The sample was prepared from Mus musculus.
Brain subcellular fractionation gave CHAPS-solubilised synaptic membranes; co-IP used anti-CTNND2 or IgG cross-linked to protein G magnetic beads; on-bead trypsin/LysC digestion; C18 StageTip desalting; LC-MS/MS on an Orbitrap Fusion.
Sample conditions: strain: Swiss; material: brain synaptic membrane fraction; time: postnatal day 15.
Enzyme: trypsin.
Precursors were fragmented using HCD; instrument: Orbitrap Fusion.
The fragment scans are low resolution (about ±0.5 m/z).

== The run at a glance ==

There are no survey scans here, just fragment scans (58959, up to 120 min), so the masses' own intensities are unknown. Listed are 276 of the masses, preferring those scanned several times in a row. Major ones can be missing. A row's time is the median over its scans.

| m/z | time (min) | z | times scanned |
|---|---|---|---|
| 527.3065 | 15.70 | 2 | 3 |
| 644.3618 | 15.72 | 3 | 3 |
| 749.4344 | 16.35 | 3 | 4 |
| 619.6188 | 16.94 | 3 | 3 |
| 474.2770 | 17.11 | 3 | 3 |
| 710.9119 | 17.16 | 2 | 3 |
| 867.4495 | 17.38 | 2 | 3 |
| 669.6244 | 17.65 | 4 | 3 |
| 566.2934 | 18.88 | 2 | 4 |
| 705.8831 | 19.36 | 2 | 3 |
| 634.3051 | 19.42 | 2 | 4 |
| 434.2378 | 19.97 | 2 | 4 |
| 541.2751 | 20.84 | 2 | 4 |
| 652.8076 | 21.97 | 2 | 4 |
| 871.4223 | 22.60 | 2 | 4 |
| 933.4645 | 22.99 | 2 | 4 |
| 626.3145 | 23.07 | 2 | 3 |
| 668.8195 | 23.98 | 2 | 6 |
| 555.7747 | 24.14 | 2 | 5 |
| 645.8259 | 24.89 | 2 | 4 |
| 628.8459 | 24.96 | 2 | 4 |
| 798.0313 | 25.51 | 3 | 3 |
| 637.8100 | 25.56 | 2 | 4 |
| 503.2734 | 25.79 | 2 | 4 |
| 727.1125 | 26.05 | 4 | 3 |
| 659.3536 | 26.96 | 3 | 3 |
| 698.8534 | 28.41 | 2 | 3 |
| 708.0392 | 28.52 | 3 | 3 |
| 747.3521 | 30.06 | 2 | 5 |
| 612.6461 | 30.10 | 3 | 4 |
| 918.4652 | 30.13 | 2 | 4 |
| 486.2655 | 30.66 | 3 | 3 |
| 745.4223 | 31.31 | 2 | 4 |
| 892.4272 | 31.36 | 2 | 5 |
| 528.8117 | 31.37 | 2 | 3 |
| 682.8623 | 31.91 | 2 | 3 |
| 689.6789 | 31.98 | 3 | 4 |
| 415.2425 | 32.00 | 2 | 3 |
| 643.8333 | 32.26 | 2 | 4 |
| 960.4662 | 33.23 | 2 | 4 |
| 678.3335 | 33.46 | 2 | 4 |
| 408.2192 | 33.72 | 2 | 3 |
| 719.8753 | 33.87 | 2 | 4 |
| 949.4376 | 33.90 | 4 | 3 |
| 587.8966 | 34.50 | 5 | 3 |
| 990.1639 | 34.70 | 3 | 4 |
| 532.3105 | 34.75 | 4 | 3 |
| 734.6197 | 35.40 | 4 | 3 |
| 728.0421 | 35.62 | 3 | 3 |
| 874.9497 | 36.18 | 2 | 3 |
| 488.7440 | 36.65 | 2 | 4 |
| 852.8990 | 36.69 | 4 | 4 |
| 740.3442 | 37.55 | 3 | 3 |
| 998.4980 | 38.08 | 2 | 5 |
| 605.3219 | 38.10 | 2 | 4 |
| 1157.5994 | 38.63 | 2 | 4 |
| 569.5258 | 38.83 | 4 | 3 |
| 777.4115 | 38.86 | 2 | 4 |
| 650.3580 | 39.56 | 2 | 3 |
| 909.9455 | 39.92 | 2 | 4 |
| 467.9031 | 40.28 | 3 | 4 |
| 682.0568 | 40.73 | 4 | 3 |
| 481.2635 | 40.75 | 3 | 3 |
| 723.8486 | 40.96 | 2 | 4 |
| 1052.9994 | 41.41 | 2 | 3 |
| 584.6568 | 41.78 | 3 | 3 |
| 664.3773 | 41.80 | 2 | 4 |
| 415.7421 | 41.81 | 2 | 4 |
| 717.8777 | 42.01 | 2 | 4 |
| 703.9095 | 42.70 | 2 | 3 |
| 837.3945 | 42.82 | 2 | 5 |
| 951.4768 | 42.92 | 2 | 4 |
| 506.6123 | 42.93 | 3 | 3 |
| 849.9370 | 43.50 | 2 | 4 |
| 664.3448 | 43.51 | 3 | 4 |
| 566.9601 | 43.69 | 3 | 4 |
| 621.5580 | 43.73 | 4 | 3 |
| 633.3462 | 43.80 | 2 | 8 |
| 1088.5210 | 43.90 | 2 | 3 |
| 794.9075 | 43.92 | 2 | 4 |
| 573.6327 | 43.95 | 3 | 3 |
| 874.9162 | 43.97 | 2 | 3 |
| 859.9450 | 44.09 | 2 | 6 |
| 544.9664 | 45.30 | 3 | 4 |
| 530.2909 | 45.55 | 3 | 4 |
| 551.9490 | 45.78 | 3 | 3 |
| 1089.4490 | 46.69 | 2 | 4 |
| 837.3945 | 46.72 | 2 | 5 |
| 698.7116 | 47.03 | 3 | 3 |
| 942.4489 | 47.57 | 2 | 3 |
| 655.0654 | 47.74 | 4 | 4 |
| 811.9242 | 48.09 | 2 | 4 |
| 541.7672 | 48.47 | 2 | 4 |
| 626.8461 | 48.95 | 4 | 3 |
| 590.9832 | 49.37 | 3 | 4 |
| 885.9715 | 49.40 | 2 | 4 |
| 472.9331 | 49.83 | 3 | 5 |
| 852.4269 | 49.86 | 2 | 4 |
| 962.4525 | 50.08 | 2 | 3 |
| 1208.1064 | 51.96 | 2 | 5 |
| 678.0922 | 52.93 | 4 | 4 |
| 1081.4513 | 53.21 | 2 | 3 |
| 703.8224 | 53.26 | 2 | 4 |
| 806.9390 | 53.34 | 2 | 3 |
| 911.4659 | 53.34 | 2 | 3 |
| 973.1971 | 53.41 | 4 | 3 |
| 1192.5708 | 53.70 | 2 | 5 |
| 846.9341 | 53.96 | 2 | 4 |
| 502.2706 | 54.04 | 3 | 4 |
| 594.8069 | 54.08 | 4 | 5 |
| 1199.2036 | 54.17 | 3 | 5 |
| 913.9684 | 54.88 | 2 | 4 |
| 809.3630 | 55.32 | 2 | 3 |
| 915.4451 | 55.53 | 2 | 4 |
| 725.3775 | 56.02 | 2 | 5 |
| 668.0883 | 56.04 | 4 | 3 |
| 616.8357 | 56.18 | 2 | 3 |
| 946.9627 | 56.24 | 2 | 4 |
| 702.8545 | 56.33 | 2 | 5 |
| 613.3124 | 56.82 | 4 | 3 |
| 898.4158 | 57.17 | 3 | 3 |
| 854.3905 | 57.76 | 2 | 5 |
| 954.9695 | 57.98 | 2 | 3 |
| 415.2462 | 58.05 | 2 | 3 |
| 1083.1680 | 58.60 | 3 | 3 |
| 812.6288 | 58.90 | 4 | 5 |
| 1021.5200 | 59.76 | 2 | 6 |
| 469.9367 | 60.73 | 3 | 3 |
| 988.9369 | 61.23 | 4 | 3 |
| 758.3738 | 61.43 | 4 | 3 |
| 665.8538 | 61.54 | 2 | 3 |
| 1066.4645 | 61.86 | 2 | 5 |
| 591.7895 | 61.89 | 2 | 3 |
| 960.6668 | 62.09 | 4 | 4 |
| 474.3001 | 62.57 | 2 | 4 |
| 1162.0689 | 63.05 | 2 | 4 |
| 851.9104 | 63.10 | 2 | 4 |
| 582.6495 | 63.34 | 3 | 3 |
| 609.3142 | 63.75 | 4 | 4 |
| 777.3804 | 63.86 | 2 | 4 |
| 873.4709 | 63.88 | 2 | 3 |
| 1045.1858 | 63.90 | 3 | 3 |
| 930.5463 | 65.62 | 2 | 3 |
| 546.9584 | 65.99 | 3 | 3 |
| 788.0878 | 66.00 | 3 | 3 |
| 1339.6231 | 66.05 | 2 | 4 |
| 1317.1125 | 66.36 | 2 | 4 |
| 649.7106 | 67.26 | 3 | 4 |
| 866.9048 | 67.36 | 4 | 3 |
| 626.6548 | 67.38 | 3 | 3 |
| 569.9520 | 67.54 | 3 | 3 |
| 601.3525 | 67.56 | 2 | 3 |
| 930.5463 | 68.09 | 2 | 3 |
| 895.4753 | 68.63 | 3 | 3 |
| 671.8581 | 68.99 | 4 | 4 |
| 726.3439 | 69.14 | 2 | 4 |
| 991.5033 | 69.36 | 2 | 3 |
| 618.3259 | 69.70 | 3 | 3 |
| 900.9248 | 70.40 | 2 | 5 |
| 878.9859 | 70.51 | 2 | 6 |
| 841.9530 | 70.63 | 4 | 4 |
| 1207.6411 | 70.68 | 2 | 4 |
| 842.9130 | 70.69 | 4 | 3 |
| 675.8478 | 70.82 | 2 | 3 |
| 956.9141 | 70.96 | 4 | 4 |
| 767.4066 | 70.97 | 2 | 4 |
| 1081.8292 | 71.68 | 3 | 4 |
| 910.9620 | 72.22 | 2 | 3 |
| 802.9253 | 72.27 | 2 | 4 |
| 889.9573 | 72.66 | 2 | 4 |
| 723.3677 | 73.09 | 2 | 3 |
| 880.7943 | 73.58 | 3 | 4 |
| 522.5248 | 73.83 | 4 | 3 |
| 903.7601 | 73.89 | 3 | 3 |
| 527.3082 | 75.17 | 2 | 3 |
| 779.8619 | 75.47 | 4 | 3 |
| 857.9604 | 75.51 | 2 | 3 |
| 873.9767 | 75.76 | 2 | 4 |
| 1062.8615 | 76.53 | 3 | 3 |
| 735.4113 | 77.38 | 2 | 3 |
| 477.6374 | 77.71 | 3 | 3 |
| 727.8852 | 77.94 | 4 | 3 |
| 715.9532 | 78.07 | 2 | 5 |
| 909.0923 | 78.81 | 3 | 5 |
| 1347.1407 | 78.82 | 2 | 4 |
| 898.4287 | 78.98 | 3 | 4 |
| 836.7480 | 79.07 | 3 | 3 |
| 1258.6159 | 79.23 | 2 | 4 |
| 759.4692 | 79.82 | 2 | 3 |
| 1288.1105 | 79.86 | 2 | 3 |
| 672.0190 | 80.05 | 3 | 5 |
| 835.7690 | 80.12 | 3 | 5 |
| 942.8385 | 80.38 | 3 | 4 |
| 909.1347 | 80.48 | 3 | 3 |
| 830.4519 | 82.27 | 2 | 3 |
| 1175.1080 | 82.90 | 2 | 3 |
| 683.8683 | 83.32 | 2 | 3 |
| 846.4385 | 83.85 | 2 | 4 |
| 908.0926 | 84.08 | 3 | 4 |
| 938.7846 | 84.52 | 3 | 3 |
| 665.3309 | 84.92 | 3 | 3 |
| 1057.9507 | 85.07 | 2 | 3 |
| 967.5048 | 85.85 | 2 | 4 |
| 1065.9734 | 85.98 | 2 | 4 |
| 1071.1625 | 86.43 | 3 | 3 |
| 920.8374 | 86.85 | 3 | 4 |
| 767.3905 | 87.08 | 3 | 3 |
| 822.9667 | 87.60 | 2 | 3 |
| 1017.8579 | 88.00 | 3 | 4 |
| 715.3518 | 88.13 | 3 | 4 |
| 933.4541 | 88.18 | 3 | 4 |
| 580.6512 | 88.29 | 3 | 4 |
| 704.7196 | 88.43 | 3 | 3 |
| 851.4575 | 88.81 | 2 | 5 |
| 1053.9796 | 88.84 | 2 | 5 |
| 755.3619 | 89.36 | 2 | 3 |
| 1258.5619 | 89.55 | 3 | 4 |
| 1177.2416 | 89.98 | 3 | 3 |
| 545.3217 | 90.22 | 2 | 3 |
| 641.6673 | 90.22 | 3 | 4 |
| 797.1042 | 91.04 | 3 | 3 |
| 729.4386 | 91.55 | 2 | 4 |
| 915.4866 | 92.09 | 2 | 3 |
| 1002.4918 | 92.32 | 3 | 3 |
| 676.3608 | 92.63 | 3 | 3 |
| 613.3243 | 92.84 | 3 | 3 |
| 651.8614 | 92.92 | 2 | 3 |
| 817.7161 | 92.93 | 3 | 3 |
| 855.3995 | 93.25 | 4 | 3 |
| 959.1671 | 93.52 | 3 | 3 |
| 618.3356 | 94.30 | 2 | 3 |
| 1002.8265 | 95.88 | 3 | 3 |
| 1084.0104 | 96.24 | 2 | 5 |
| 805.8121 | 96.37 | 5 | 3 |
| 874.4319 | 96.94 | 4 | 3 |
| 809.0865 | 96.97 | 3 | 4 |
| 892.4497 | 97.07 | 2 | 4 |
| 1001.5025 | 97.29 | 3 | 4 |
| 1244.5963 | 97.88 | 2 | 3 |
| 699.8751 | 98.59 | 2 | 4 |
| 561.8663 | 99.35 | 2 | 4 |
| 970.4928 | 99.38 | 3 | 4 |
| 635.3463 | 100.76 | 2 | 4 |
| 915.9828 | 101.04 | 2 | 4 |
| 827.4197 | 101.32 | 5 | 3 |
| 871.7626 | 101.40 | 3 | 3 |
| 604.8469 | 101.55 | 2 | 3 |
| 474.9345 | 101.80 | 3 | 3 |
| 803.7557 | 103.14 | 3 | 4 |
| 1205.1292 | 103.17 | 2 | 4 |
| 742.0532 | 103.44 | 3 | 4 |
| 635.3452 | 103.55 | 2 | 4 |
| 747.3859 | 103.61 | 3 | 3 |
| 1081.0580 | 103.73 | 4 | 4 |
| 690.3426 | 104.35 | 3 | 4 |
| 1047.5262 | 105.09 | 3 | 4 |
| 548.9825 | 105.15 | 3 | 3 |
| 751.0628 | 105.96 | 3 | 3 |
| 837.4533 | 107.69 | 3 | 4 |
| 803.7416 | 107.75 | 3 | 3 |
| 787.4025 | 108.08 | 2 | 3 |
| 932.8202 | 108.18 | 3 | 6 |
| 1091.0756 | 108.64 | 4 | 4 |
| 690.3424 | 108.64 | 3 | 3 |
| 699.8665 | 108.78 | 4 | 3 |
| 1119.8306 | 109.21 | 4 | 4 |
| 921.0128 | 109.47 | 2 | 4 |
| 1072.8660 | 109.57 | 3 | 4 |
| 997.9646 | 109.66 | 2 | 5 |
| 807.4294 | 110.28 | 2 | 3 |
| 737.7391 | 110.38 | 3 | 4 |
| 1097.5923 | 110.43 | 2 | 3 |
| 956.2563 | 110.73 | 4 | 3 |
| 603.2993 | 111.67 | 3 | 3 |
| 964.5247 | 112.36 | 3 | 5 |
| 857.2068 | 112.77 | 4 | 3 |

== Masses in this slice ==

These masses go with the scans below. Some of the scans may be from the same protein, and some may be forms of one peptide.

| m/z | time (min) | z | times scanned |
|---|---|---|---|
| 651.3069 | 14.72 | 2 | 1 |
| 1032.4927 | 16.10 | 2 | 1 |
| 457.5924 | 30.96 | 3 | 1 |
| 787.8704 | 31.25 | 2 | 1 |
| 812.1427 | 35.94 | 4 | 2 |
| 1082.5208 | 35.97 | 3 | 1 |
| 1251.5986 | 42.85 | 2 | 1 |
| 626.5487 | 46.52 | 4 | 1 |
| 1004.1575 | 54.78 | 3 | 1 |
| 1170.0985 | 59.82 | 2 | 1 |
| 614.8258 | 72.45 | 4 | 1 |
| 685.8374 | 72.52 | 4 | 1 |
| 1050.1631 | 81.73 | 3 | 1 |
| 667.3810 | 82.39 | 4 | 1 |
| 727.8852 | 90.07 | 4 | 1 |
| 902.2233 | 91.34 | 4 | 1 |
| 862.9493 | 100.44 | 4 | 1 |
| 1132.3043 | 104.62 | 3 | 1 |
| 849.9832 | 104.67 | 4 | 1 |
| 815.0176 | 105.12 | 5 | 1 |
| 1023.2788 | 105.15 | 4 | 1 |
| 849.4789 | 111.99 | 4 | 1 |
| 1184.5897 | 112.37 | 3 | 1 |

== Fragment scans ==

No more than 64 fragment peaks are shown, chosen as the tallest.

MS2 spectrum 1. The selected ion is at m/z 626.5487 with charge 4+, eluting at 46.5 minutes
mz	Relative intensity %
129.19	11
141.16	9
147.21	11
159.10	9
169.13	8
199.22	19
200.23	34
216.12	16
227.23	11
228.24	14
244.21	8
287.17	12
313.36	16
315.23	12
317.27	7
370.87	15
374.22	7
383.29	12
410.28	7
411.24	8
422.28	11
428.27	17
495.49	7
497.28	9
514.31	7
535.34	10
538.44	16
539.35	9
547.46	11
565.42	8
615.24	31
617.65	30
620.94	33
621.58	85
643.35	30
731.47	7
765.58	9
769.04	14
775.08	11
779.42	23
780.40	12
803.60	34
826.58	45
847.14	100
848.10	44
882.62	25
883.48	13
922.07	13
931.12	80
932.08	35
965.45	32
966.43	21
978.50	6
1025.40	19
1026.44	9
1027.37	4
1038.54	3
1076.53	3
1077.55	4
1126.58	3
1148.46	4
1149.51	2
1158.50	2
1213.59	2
Peak labels: y1 = 147.21, y3 = 317.27, y3++ = 159.10, y5 = 535.34, y7 = 765.58, y7++ = 383.29, y9++ = 495.49, y10 = 1126.58, y11 = 1213.59, y13++ = 731.47, y14++ = 775.08, y15++ = 803.60, y16++ = 847.14, y17++ = 882.62, y18++ = 931.12, y18+++ = 620.94, y20++ = 1038.54, b2 = 244.21, b3 = 315.23, b4 = 428.27, b6 = 643.35, b7++ = 370.87, b16++ = 826.58, y1-H2O = 129.19, y18-H2O++ = 922.07, b4-H2O = 410.28, b4-NH3 = 411.24, b5-H2O = 497.28, b11-NH3 = 1025.40, a2 = 216.12, a3 = 287.17, b11-NH3 13C = 1026.44
Hits: {"QN(+0.98)AISQPASGSTFSHHSMVSMLGK": "more likely than not, 70%", "Q(+0.98)NAISQPASGSTFSHHSMVSMLGK": "less likely, 25%"}
The doubt is over which residue is modified.
Source protein: Ubiquitin-associated protein 2-like (Ubap2l, Q80X50)

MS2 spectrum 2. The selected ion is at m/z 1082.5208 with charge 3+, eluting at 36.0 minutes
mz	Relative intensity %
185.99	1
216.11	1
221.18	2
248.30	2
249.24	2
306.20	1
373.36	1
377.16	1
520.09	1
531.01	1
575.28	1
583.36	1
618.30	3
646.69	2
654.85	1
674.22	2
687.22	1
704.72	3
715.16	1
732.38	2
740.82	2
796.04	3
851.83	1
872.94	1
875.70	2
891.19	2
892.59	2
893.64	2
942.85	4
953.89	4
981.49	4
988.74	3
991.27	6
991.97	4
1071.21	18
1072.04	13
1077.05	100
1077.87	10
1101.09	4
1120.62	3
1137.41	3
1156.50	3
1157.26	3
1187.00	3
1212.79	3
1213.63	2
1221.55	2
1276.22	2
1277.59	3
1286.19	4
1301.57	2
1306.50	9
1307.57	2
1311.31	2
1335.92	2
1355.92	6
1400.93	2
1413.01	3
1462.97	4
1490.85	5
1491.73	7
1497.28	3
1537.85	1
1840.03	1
Peak labels: y14++ = 740.82, y18++ = 991.27, y21++ = 1120.62, y22++ = 1156.50, y25++ = 1306.50, y26++ = 1355.92, y27++ = 1413.01, y29++ = 1490.85, y15-H2O++ = 796.04, b6-NH3 = 618.30, b15-H2O = 1491.73
Hits: {"QHGVNVSVNASATPFQQPSGYGSHGYNTGRK": "highly likely, 90%"}
Source protein: a variant or close relative of Ubiquitin-associated protein 2-like (Ubap2l, Q80X50)

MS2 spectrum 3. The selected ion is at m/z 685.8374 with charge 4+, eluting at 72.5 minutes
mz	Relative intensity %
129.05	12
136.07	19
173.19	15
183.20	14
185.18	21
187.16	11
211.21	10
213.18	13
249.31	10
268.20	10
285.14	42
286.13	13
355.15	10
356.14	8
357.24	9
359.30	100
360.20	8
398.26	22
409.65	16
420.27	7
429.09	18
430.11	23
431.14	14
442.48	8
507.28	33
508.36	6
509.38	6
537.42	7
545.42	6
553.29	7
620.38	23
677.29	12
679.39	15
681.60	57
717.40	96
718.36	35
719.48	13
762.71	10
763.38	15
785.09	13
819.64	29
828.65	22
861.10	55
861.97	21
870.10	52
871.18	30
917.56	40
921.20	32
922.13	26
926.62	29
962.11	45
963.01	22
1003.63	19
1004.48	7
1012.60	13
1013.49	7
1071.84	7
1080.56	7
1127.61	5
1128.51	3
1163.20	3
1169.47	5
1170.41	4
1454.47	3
Peak labels: y4 = 420.27, y5 = 507.28, y6 = 620.38, y7 = 717.40, y7++ = 359.30, b2 = 285.14, b3 = 398.26, b4 = 545.42, b8 = 1080.56, b12++ = 762.71, b14++ = 870.10, b15++ = 926.62, b16++ = 962.11, b17++ = 1012.60, y1-H2O = 129.05, y21-H2O++ = 1163.20, b14-H2O++ = 861.10, b17-H2O++ = 1003.63, b13++ or y22+++ = 819.64, b7 or b15-H2O++ = 917.56, prec-H2O++++ = 681.60, Imm-Y = 136.07, y5 13C = 508.36, y7 13C = 718.36
Hits: {"FHLFENEYYSHGITLATPLSGSEK": "almost certain, 99%"}
Source protein: IQ motif and SEC7 domain-containing protein 3 (Iqsec3, Q3TES0)

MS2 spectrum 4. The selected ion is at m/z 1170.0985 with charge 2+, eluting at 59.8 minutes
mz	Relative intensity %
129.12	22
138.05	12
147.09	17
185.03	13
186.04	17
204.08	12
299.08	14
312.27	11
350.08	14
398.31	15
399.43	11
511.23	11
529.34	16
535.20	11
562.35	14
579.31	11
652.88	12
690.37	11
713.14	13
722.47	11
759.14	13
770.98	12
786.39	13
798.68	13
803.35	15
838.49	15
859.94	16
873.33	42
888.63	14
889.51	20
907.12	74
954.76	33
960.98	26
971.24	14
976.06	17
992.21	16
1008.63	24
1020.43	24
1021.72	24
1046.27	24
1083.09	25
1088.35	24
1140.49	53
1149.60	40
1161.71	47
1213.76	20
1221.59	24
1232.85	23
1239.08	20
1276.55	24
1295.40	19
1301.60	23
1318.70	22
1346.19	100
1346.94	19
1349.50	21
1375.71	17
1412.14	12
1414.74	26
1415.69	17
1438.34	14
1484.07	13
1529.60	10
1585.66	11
Peak labels: y1 = 147.09, y5 = 562.35, y12 = 1414.74, y14 = 1585.66, y17++ = 971.24, y18++ = 1020.43, b2 = 185.03, b3 = 299.08, b4 = 398.31, b5 = 511.23, b10 = 1021.72, b17++ = 954.76, y1-H2O = 129.12, y12 13C = 1415.69
Hits: {"AINVLLEGNPDTHSWEMVGKK with an M+1 precursor": "almost certain, 98%"}
Source protein: Ubiquitin-associated protein 2-like (Ubap2l, Q80X50)

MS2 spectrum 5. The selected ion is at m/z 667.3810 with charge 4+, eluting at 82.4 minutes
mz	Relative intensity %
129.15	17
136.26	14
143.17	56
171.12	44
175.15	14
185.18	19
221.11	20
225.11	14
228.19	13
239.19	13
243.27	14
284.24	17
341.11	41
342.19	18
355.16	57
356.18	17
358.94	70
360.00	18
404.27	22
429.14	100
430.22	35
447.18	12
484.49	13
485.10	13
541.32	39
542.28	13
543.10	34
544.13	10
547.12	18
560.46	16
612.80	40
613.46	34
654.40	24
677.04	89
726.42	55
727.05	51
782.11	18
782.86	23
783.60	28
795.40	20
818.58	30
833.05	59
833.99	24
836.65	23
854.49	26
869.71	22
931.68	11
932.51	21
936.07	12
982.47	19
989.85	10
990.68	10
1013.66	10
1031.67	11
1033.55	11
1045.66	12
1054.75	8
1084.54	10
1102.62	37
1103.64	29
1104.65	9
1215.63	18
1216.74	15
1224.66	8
Peak labels: y1 = 175.15, y3 = 404.27, y4 = 541.32, y5 = 654.40, y7 = 854.49, y8 = 982.47, y10 = 1224.66, y10++ = 612.80, y11++ = 677.04, y12++ = 726.42, y13++ = 782.86, y14++ = 818.58, y20+++ = 795.40, y21+++ = 833.05, b2 = 171.12, b3 = 284.24, b4 = 447.18, b5 = 560.46, b9 = 1031.67, b10 = 1102.62, b11 = 1215.63, b9-H2O = 1013.66, a2 = 143.17, y4 13C = 542.28, b10 13C = 1103.64, b11 13C = 1216.74
Hits: {"AVLYLKELTAIVQNQQSLIHTQR": "almost certain, 99%"}
Source protein: IQ motif and SEC7 domain-containing protein 3 (Iqsec3, Q3TES0)

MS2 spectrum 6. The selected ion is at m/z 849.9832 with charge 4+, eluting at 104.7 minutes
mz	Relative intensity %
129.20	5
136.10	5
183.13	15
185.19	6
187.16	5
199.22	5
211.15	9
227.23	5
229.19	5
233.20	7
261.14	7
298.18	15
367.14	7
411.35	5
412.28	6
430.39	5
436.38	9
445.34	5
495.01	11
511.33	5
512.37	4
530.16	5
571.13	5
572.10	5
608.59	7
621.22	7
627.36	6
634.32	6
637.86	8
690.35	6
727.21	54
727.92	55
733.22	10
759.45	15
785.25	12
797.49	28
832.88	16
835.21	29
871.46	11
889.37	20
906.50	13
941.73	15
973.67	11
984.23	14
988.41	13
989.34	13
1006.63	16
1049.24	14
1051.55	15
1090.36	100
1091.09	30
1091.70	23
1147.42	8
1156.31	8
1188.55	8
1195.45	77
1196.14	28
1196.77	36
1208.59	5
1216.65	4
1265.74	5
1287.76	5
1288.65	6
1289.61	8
Peak labels: y4 = 430.39, y14++ = 727.92, y16++ = 835.21, y21++ = 1090.36, y21+++ = 727.21, y23++ = 1195.45, y23+++ = 797.49, b2 = 261.14, b6 = 634.32, b7 = 733.22, b12 = 1216.65, y1-H2O = 129.20, y2-NH3 = 187.16, y4-H2O = 412.28, y5-H2O = 511.33, y12-NH3 = 1265.74, b9-H2O = 889.37, a2 = 233.20, y9 or y18++ = 941.73, y29+++ or b10-H2O = 988.41
Hits: {"IFTASNVSSVPLPAENVTITAGQRIDLAVLLGK with an M+2 precursor": "highly likely, 85%"}
Source protein: Ubiquitin-associated protein 2-like (Ubap2l, Q80X50)

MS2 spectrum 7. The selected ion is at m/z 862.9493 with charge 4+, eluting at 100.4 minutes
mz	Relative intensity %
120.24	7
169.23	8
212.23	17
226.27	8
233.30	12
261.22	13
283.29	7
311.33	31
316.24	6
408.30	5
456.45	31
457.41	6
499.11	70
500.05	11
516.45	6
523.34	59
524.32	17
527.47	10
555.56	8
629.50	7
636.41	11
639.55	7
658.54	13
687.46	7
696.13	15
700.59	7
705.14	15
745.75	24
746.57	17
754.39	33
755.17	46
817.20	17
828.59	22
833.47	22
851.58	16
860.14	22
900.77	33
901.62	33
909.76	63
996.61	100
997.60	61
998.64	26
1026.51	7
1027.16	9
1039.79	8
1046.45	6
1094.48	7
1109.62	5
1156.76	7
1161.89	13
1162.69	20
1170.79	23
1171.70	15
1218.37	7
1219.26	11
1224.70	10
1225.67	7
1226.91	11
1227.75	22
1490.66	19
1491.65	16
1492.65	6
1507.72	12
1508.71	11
Peak labels: y4 = 456.45, y5 = 527.47, y6 = 658.54, y8 = 828.59, y11 = 1109.62, y11++ = 555.56, y12 = 1224.70, b3 = 283.29, b13++ = 705.14, b14 = 1507.72, b14++ = 754.39, b16++ = 860.14, b17++ = 909.76, b19++ = 1039.79, b21++ = 1170.79, b2-NH3 = 169.23, b10-NH3 = 1094.48, b14-NH3 = 1490.66, b17-H2O++ = 900.77, b9++ or y10++ = 499.11, y10 or b9 = 996.61, Imm-F = 120.24, y4 13C = 457.41, y12 13C = 1225.67, b14-NH3 13C = 1491.65, b14 13C = 1508.71
Hits: {"QGPPHINHDDPSLVPNVPYFDLPAGLMAPLVK": "highly likely, 90%"}
Source protein: Calcium homeostasis endoplasmic reticulum protein (Cherp, Q8CGZ0)

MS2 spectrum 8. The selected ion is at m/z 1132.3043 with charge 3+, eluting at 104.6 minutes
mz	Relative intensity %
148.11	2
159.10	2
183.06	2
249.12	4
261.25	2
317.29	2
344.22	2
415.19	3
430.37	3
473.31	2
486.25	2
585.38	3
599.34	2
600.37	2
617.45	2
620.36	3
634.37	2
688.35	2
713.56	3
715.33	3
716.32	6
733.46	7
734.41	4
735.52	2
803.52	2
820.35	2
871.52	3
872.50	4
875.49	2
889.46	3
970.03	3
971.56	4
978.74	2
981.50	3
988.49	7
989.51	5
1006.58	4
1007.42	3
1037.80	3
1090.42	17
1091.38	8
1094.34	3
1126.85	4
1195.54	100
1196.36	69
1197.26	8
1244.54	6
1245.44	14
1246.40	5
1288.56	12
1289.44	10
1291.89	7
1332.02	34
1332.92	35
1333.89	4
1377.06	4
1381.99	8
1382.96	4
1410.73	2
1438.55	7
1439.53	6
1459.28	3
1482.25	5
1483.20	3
Peak labels: y3 = 317.29, y4 = 430.37, y6 = 600.37, y7 = 713.56, y21++ = 1090.42, y23++ = 1195.54, y25++ = 1288.56, y26++ = 1332.02, y28++ = 1438.55, b2 = 261.25, b6 = 634.37, b7 = 733.46, b8 = 820.35, b10 = 1006.58, b3-H2O = 344.22, b7-H2O = 715.33, b7-NH3 = 716.32, b9-H2O = 889.46, b26-H2O++ = 1332.92, b7 13C = 734.41, b10 13C = 1007.42
Hits: {"IFTASNVSSVPLPAENVTITAGQRIDLAVLLGK": "highly likely, 90%"}
Source protein: Ubiquitin-associated protein 2-like (Ubap2l, Q80X50)

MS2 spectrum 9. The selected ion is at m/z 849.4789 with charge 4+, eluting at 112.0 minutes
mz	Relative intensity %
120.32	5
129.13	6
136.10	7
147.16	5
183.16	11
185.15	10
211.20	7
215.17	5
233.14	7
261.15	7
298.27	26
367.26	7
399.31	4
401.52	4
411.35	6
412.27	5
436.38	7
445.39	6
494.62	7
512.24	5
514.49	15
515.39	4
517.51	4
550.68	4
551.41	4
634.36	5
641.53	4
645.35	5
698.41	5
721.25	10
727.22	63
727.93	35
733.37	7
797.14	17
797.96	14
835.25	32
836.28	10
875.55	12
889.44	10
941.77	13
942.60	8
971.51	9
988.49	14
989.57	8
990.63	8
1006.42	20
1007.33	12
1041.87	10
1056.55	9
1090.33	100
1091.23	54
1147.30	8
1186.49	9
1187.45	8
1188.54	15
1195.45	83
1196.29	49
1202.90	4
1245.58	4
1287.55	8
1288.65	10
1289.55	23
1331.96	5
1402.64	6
Same neutral mass as scan 8, in a different charge state, but 7 min later. Shared peaks include scan 8's b2, b6, b7, y21++, y23++, y25++ and y26++.
Peak labels: y1 = 147.16, y14++ = 727.93, y16++ = 835.25, y20++ = 1041.87, y21++ = 1090.33, y21+++ = 727.22, y23++ = 1195.45, y23+++ = 797.14, y25++ = 1288.65, y26++ = 1331.96, b2 = 261.15, b6 = 634.36, b7 = 733.37, b19++ = 971.51, y1-H2O = 129.13, y17-H2O++ = 875.55, y21-H2O+++ = 721.25, b9-H2O = 889.44, a2 = 233.14, y18++ or y9 = 941.77, b10-H2O or y29+++ = 988.49, b10 or y19++ = 1006.42, y23-H2O++ or y23-NH3++ = 1186.49
Hits: {"IFTASNVSSVPLPAENVTITAGQRIDLAVLLGK": "highly likely, 90%"}
Source protein: Ubiquitin-associated protein 2-like (Ubap2l, Q80X50)

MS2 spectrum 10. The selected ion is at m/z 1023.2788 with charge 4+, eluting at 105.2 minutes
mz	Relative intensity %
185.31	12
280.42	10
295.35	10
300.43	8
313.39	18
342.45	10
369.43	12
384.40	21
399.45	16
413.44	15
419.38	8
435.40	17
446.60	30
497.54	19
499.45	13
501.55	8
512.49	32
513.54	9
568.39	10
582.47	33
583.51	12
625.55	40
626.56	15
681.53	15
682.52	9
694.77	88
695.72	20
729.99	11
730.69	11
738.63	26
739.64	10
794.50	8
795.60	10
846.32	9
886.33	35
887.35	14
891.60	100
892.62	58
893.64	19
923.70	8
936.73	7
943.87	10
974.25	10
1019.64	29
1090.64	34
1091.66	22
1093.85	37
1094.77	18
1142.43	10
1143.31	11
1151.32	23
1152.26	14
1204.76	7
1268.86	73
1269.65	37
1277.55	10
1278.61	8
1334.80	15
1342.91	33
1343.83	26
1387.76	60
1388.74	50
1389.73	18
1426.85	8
Peak labels: y4 = 435.40, y5 = 582.47, y6 = 681.53, y7 = 794.50, y8 = 891.60, y8++ = 446.60, y9 = 1019.64, y10 = 1090.64, y13 = 1387.76, y13++ = 694.77, y14++ = 729.99, y17++ = 886.33, y18++ = 943.87, b3 = 342.45, b4 = 413.44, b5 = 512.49, b6 = 625.55, b7 = 738.63, b8 = 795.60, b9 = 923.70, y9-H2O++ = 501.55, b5 13C = 513.54, y5 13C = 583.51, b6 13C = 626.56, b7 13C = 739.64, y8 13C = 892.62, y10 13C = 1091.66, y13 13C = 1388.74
Hits: {"IDLAVLLGKTPSSM(+15.99)ENDSSNLDPSQAPSLAQPLVFSNSK with an M+3 precursor": "more likely than not, 70%"}
Source protein: Ubiquitin-associated protein 2-like (Ubap2l, Q80X50), if the peptide is right

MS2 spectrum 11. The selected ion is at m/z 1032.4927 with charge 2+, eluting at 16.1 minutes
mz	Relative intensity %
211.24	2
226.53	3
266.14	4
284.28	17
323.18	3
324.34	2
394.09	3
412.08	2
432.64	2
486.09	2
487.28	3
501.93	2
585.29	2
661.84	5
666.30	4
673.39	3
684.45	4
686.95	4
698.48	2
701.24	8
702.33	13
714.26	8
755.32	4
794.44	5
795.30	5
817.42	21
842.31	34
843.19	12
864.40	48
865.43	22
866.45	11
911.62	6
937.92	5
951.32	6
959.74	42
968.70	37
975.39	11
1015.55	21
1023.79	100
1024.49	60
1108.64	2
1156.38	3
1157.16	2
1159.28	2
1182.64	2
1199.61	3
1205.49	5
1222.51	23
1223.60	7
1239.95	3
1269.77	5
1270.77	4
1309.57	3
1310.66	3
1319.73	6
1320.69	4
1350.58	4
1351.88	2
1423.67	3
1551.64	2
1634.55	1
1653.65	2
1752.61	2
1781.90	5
Peak labels: y2 = 284.28, y3 = 412.08, y6 = 755.32, y10 = 1222.51, y11 = 1350.58, b5 = 585.29, b6 = 714.26, b7 = 842.31, b11 = 1309.57, b12 = 1423.67, b13 = 1551.64, b16++ = 959.74, y2-H2O = 266.14, y3-H2O = 394.09, y10-NH3 = 1205.49, prec-H2O++ = 1023.79, b7 13C = 843.19, y10 13C = 1223.60, b11 13C = 1310.66
Hits: {"ARGNWEQPQNQNQTQHK": "almost certain, 99%"}
Source protein: Ubiquitin-associated protein 2-like (Ubap2l, Q80X50)

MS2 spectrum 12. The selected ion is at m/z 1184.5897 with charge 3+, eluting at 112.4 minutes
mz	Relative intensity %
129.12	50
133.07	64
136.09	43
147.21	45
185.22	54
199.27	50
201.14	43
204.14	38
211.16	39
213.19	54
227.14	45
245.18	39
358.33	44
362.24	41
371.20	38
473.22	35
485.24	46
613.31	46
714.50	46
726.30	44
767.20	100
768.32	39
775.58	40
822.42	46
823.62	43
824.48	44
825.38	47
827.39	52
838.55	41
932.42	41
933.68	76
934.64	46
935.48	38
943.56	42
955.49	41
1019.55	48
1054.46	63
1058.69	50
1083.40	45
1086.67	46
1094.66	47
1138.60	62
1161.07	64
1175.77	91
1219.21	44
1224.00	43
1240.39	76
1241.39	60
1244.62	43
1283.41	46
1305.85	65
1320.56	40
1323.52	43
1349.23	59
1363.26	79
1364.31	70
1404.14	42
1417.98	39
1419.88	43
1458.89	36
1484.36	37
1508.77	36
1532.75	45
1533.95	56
Peak labels: y1 = 147.21, y2 = 204.14, y4 = 362.24, y11 = 1094.66, y15 = 1532.75, y20++ = 1058.69, y23++ = 1240.39, y24++ = 1305.85, y25++ = 1363.26, y26++ = 1419.88, b2 = 227.14, b4 = 485.24, b6 = 714.50, y1-H2O = 129.12, a2 = 199.27, b7 or y23+++ = 827.39
Hits: {"LLEETQLDMSEFDNLLQPIIDTCTKDAISAGK": "highly likely, 90%"}
Source protein: Calcium homeostasis endoplasmic reticulum protein (Cherp, Q8CGZ0)

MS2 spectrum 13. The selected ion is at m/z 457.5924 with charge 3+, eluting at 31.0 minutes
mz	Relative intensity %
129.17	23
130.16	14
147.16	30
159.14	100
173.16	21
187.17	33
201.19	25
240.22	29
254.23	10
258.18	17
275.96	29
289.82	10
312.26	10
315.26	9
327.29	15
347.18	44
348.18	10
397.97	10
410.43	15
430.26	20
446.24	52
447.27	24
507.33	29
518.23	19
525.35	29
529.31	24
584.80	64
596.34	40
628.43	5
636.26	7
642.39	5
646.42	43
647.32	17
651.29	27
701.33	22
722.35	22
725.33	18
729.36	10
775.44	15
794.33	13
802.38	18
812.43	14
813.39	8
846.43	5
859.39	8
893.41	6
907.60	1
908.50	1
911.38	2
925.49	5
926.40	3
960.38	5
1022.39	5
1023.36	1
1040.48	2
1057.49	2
Peak labels: y1 = 147.16, y2 = 275.96, y3 = 347.18, y4 = 446.24, y6 = 646.42, y7 = 775.44, y8 = 846.43, y12++ = 636.26, b3 = 327.29, b5 = 525.35, b6 = 596.34, b7 = 725.33, b8 = 812.43, b9 = 925.49, y2-H2O = 258.18, b5-H2O = 507.33, b6-H2O++ = 289.82, b8-H2O = 794.33, b8-H2O++ = 397.97, y6 13C = 647.32, b8 13C = 813.39, b9 13C = 926.40
Hits: {"VRAPTAESLVAEK": "almost certain, 99%"}
Source protein: IQ motif and SEC7 domain-containing protein 3 (Iqsec3, Q3TES0)

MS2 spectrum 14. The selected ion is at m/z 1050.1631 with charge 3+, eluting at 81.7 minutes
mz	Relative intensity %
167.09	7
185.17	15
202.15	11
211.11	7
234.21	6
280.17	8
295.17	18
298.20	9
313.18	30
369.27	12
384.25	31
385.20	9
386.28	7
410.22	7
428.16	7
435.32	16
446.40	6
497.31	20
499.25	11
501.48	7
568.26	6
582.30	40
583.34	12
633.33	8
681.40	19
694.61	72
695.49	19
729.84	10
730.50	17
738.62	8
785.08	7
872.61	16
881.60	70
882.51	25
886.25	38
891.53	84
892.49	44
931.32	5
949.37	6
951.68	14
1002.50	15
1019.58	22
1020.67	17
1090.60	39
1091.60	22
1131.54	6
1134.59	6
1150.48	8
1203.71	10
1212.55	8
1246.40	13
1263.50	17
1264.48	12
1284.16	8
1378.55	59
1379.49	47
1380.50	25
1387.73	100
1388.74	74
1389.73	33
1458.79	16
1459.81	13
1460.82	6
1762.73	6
Peak labels: y2 = 234.21, y4 = 435.32, y5 = 582.30, y6 = 681.40, y8 = 891.53, y8++ = 446.40, y9 = 1019.58, y10 = 1090.60, y11 = 1203.71, y13 = 1387.73, y13++ = 694.61, y14 = 1458.79, y14++ = 729.84, y17++ = 886.25, b6 = 633.33, b9 = 949.37, b11 = 1150.48, b12 = 1263.50, b13 = 1378.55, b17++ = 881.60, b25++ = 1284.16, y9-NH3 = 1002.50, y15-H2O++ = 785.08, b9-H2O = 931.32, b12-NH3 = 1246.40, b17-H2O++ = 872.61, y5 13C = 583.34, y8 13C = 892.49, y9 13C = 1020.67, y10 13C = 1091.60, b12 13C = 1264.48, b13 13C = 1379.49, y14 13C = 1459.81
Hits: {"TPSSMENDSSNLDPSQAPSLAQPLVFSNSK": "almost certain, 99%"}
Source protein: Ubiquitin-associated protein 2-like (Ubap2l, Q80X50)

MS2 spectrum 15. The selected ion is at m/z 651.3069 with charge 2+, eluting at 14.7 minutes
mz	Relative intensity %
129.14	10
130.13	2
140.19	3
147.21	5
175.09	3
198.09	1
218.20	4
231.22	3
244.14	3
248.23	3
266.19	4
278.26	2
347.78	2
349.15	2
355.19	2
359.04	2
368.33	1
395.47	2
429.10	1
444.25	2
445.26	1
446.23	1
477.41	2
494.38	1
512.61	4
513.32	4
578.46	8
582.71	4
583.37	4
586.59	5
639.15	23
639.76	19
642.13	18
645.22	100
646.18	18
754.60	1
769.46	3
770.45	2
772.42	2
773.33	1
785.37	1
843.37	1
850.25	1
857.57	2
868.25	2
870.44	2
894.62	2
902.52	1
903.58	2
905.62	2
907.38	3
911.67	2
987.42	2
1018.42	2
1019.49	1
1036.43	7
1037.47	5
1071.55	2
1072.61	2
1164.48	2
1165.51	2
Peak labels: y1 = 147.21, y2 = 278.26, y3 = 349.15, y8 = 907.38, y9 = 1036.43, y10++ = 582.71, b2 = 266.19, y1-H2O = 129.14, b2-H2O = 248.23, prec-H2O++ = 642.13, y9 13C = 1037.47
Hits: {"HKESGNHYAMK": "almost certain, 99%"}
Source protein: cAMP-dependent protein kinase catalytic subunit alpha (Prkaca, P05132)

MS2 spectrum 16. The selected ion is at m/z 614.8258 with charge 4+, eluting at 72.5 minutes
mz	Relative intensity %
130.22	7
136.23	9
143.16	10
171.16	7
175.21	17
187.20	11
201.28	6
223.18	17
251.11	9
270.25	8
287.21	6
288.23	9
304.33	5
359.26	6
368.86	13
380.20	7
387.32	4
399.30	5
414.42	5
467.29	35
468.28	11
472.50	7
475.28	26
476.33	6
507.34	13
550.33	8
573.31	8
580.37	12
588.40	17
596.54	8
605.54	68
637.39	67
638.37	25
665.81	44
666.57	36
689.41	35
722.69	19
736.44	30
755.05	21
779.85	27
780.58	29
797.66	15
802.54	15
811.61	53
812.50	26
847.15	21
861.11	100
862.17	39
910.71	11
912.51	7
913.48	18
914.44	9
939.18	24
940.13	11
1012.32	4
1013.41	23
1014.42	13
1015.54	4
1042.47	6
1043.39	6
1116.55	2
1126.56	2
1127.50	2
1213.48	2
Peak labels: y1 = 175.21, y2 = 304.33, y3 = 467.29, y4 = 580.37, y5 = 637.39, y6 = 736.44, y6++ = 368.86, y11++ = 665.81, y12++ = 722.69, y13++ = 779.85, b8++ = 414.42, b10 = 1013.41, b10++ = 507.34, b11 = 1126.56, b14++ = 755.05, b15++ = 811.61, b16++ = 861.11, b17++ = 910.71, b18++ = 939.18, y2-NH3 = 287.21, b15-H2O++ = 802.54, Imm-Y = 136.23, y3 13C = 468.28, b10 13C = 1014.42, b11 13C = 1127.50
Hits: {"NLRGVDDGADIPRELVVGIYER": "almost certain, 99%"}
Source protein: IQ motif and SEC7 domain-containing protein 3 (Iqsec3, Q3TES0)

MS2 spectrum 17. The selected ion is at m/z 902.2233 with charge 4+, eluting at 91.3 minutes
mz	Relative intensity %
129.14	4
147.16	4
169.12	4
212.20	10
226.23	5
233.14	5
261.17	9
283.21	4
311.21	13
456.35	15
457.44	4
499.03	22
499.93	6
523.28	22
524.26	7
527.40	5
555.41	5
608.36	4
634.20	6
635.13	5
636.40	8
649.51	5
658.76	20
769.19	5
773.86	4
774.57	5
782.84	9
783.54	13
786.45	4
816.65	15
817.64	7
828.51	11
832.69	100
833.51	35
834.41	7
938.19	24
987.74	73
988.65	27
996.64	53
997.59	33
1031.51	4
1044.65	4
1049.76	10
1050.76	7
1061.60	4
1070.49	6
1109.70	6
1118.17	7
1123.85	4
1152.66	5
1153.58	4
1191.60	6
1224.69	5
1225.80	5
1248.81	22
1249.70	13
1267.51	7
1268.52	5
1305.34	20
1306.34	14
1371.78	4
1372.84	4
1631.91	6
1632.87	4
Peak labels: y1 = 147.16, y4 = 456.35, y5 = 527.40, y8 = 828.51, y10 = 996.64, y10++ = 499.03, y11 = 1109.70, y11++ = 555.41, y12 = 1224.69, y13 = 1371.78, y15 = 1631.91, y15++ = 816.65, b7 = 786.45, b10 = 1152.66, b11 = 1267.51, b14++ = 782.84, b15++ = 832.69, b17++ = 938.19, b18++ = 987.74, b18+++ = 658.76, b22++ = 1248.81, b23++ = 1305.34, y4 13C = 457.44, y10 13C = 997.59, b10 13C = 1153.58, y12 13C = 1225.80, b11 13C = 1268.52, y13 13C = 1372.84, y15 13C = 1632.87
Hits: {"RQGPPHINHDDPSLVPNVPYFDLPAGLMAPLVK with an M+1 precursor": "about even, 40%", "RQGPPHINHDDPSLVPN(+0.98)VPYFDLPAGLMAPLVK": "less likely, 30%", "RQGPPHIN(+0.98)HDDPSLVPNVPYFDLPAGLMAPLVK": "less likely, 10%"}
Source protein: Calcium homeostasis endoplasmic reticulum protein (Cherp, Q8CGZ0), if the peptide is right

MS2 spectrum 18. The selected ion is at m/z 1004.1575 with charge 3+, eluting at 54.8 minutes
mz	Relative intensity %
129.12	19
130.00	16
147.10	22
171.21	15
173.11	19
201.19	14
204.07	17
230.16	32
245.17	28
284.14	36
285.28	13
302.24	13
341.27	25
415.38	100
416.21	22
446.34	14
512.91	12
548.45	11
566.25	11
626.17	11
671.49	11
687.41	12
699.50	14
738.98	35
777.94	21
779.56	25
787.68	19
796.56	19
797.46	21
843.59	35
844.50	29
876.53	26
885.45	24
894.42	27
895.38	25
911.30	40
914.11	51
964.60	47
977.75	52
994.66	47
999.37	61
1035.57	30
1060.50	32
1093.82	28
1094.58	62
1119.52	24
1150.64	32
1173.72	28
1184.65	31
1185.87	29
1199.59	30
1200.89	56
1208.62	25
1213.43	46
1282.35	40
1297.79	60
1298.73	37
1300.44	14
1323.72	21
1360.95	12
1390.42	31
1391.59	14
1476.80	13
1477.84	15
Peak labels: no assignments
Hits: unidentified

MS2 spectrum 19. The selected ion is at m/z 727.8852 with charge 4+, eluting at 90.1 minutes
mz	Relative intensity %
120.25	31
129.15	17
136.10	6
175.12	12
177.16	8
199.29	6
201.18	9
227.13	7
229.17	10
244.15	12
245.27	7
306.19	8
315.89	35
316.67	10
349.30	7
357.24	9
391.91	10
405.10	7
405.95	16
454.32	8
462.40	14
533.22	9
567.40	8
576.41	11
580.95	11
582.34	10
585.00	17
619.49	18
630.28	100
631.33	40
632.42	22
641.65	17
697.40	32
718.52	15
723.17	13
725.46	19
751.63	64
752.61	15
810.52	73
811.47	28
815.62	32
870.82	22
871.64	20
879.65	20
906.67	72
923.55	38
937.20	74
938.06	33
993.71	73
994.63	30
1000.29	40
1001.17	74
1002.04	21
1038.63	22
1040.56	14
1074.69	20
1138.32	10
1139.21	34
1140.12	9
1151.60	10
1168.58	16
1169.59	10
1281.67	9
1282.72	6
Peak labels: y1 = 175.12, y6 = 725.46, y9 = 1040.56, y10 = 1168.58, y10++ = 585.00, y11 = 1281.67, y11++ = 641.65, y12++ = 723.17, y13++ = 751.63, y14++ = 815.62, y15++ = 879.65, y16++ = 937.20, y17++ = 993.71, b2 = 229.17, b3 = 357.24, b4 = 454.32, b6 = 697.40, b6++ = 349.30, b7 = 810.52, b7++ = 405.95, b8 = 923.55, b8++ = 462.40, b10++ = 576.41, b10-H2O++ = 567.40, a2 = 201.18, b10 or y10-NH3 = 1151.60, Imm-F = 120.25, Imm-Y = 136.10, b7 13C = 811.47, y10 13C = 1169.59, y11 13C = 1282.72
Hits: {"DLKPENLLIDQQGYIQVTDFGFAKR": "almost certain, 99%"}
Source protein: cAMP-dependent protein kinase catalytic subunit alpha (Prkaca, P05132)

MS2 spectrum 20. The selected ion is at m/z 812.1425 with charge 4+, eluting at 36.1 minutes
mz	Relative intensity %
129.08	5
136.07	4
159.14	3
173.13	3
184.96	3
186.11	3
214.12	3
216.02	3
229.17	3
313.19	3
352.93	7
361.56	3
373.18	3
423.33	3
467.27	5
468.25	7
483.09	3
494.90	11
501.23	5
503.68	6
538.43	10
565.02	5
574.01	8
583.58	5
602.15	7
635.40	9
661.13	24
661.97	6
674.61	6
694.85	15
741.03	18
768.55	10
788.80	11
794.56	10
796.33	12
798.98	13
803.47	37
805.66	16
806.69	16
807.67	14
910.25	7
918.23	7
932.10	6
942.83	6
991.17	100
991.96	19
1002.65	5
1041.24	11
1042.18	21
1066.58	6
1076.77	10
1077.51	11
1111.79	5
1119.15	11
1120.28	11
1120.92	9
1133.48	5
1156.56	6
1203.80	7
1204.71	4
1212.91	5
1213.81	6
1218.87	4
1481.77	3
Same neutral mass as scan 2, at another charge and at about the same time. The peaks in common include that scan's y14++, y18++ and y21++.
Peak labels: y14++ = 741.03, y18++ = 991.17, y18+++ = 661.13, y19++ = 1041.24, y19+++ = 694.85, y20++ = 1077.51, y21++ = 1120.92, b6 = 635.40, b9++ = 468.25, b10++ = 503.68, b18++ = 932.10, y1-H2O = 129.08, b8-H2O = 803.47, b10-H2O++ = 494.90, y15-NH3++ or y15-H2O++ = 796.33, Imm-Y = 136.07
Hits: {"QHGVNVSVNASATPFQQPSGYGSHGYNTGRK": "highly likely, 90%"}
Source protein: a variant or close relative of Ubiquitin-associated protein 2-like (Ubap2l, Q80X50)

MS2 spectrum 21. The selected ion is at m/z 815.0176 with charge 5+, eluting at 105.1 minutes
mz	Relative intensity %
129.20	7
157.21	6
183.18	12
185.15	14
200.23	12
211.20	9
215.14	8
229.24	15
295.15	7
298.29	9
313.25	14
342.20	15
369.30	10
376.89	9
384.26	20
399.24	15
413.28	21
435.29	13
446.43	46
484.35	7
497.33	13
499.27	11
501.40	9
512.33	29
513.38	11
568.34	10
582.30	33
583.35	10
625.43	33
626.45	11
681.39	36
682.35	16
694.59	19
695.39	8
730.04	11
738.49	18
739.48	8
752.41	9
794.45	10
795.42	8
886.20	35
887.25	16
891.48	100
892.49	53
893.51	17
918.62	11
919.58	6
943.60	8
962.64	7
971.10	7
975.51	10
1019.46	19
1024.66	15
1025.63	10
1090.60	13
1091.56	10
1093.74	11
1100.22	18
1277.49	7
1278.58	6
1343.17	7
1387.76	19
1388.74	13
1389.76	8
Against scan 14, this peptide measures about 922.58 Da heavier. Recurring here: that scan's y8, y8++, y9, y10, y13, y13++, y14++ and y17++.
Peak labels: y4 = 435.29, y5 = 582.30, y6 = 681.39, y7 = 794.45, y8 = 891.48, y8++ = 446.43, y9 = 1019.46, y10 = 1090.60, y13 = 1387.76, y13++ = 694.59, y14++ = 730.04, y17++ = 886.20, y18++ = 943.60, b2 = 229.24, b3 = 342.20, b4 = 413.28, b5 = 512.33, b6 = 625.43, b6++ = 313.25, b7 = 738.49, b10 = 1024.66, y1-H2O = 129.20, b2-H2O = 211.20, b19-H2O++ = 971.10, a5 = 484.35, b21++ or a11 = 1093.74, b5 13C = 513.38, y5 13C = 583.35, b6 13C = 626.45, y6 13C = 682.35, b7 13C = 739.48, y8 13C = 892.49, b10 13C = 1025.63, y10 13C = 1091.56
Hits: {"IDLAVLLGKTPSSMENDSSNLDPSQAPSLAQPLVFSNSK": "almost certain, 99%"}
Source protein: Ubiquitin-associated protein 2-like (Ubap2l, Q80X50)

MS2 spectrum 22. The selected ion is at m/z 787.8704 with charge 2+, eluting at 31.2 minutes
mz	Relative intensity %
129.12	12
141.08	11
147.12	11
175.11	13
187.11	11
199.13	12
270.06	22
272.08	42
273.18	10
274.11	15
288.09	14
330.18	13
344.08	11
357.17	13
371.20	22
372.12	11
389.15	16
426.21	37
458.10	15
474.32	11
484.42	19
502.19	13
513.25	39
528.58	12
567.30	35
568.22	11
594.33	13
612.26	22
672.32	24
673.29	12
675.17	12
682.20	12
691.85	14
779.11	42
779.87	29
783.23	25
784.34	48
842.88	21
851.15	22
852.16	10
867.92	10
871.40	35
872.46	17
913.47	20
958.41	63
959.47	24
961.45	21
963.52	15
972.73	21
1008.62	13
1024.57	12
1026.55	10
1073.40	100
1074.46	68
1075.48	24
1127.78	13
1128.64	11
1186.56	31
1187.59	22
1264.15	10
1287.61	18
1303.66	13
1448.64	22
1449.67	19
Peak labels: y1 = 175.11, y2 = 272.08, y4 = 426.21, y5 = 513.25, y6 = 612.26, y8 = 784.34, y9 = 871.40, y10 = 958.41, y11 = 1073.40, y12 = 1186.56, y13 = 1287.61, b3 = 288.09, b4 = 389.15, b5 = 502.19, b14 = 1303.66, y6-H2O = 594.33, b2-H2O = 141.08, b3-H2O = 270.06, b4-H2O = 371.20, prec-H2O++ = 779.11, y9 13C = 872.46, y10 13C = 959.47, y11 13C = 1074.46, y12 13C = 1187.59
Hits: {"ASETLDSSGDVSPGPR": "almost certain, 99%"}
Source protein: Rho guanine nucleotide exchange factor 40 (Arhgef40, Q3UPH7)

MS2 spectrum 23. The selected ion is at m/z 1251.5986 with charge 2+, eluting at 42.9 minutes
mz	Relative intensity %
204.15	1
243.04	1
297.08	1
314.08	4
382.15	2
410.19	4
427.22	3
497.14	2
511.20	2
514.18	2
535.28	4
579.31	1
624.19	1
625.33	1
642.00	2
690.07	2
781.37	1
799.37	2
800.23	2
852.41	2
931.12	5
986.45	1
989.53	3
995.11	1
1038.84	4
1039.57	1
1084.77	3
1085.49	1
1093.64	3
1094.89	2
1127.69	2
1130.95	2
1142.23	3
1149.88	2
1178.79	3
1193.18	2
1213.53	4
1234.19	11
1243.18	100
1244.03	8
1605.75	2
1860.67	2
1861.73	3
Peak labels: y2 = 204.15, y5 = 535.28, y8 = 852.41, y9 = 989.53, y11 = 1213.53, y18 = 1860.67, y18++ = 931.12, y20++ = 1038.84, y22++ = 1130.95, b2 = 243.04, b3 = 314.08, b4 = 427.22, b5 = 514.18, b21++ = 1093.64, b3-NH3 = 297.08, b4-NH3 = 410.19, b5-NH3 = 497.14, b6-NH3 = 625.33, y18 13C = 1861.73
Hits: {"QNAISQPASGSTFSHHSMVSMLGK": "almost certain, 99%"}
Source protein: Ubiquitin-associated protein 2-like (Ubap2l, Q80X50)

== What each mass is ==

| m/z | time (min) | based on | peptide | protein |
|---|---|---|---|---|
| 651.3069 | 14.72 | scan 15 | HKESGNHYAMK | Prkaca |
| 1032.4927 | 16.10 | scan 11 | ARGNWEQPQNQNQTQHK | Ubap2l |
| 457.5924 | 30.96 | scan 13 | VRAPTAESLVAEK | Iqsec3 |
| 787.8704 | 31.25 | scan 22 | ASETLDSSGDVSPGPR | Arhgef40 |
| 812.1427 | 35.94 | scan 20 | QHGVNVSVNASATPFQQPSGYGSHGYNTGRK | a variant or close relative of Ubap2l |
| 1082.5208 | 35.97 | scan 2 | QHGVNVSVNASATPFQQPSGYGSHGYNTGRK | a variant or close relative of Ubap2l |
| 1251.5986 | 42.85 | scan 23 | QNAISQPASGSTFSHHSMVSMLGK | Ubap2l |
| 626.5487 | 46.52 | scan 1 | QN(+0.98)AISQPASGSTFSHHSMVSMLGK (site uncertain) | Ubap2l |
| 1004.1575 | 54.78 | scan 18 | unlabelled | - |
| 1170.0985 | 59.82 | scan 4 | AINVLLEGNPDTHSWEMVGKK with an M+1 precursor | Ubap2l |
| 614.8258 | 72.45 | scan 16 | NLRGVDDGADIPRELVVGIYER | Iqsec3 |
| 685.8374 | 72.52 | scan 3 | FHLFENEYYSHGITLATPLSGSEK | Iqsec3 |
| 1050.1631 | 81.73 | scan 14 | TPSSMENDSSNLDPSQAPSLAQPLVFSNSK | Ubap2l |
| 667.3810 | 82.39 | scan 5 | AVLYLKELTAIVQNQQSLIHTQR | Iqsec3 |
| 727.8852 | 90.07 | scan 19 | DLKPENLLIDQQGYIQVTDFGFAKR | Prkaca |
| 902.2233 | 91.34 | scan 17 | RQGPPHINHDDPSLVPNVPYFDLPAGLMAPLVK with an M+1 precursor (only a guess) | Cherp, if the peptide is right |
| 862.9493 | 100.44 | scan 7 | QGPPHINHDDPSLVPNVPYFDLPAGLMAPLVK | Cherp |
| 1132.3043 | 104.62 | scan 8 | IFTASNVSSVPLPAENVTITAGQRIDLAVLLGK | Ubap2l |
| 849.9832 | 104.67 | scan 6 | IFTASNVSSVPLPAENVTITAGQRIDLAVLLGK with an M+2 precursor | Ubap2l |
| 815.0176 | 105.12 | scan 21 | IDLAVLLGKTPSSMENDSSNLDPSQAPSLAQPLVFSNSK | Ubap2l |
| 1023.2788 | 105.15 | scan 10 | IDLAVLLGKTPSSM(+15.99)ENDSSNLDPSQAPSLAQPLVFSNSK with an M+3 precursor (uncertain) | Ubap2l, if the peptide is right |
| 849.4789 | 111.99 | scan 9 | IFTASNVSSVPLPAENVTITAGQRIDLAVLLGK | Ubap2l |
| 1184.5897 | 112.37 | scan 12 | LLEETQLDMSEFDNLLQPIIDTCTKDAISAGK | Cherp |

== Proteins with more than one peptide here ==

- Scans 1, 2, 4, 6, 8, 9, 11, 14, 20, 21 and 23: 7 peptides of Ubiquitin-associated protein 2-like (Ubap2l, Q80X50) or of its close relatives. Scan 10 may belong here too.
- Scans 3, 5, 13 and 16: 4 peptides of IQ motif and SEC7 domain-containing protein 3 (Iqsec3, Q3TES0). These scans cover residues 11-33, 353-365, 816-837 and 934-957 of its 1195 residues.
- Scans 7 and 12: 2 peptides of Calcium homeostasis endoplasmic reticulum protein (Cherp, Q8CGZ0). These scans cover residues 146-177 and 638-669 of its 936 residues. Scan 17 may belong here too.
- Scans 15 and 19: 2 peptides of cAMP-dependent protein kinase catalytic subunit alpha (Prkaca, P05132). These scans cover residues 63-73 and 167-191 of its 351 residues.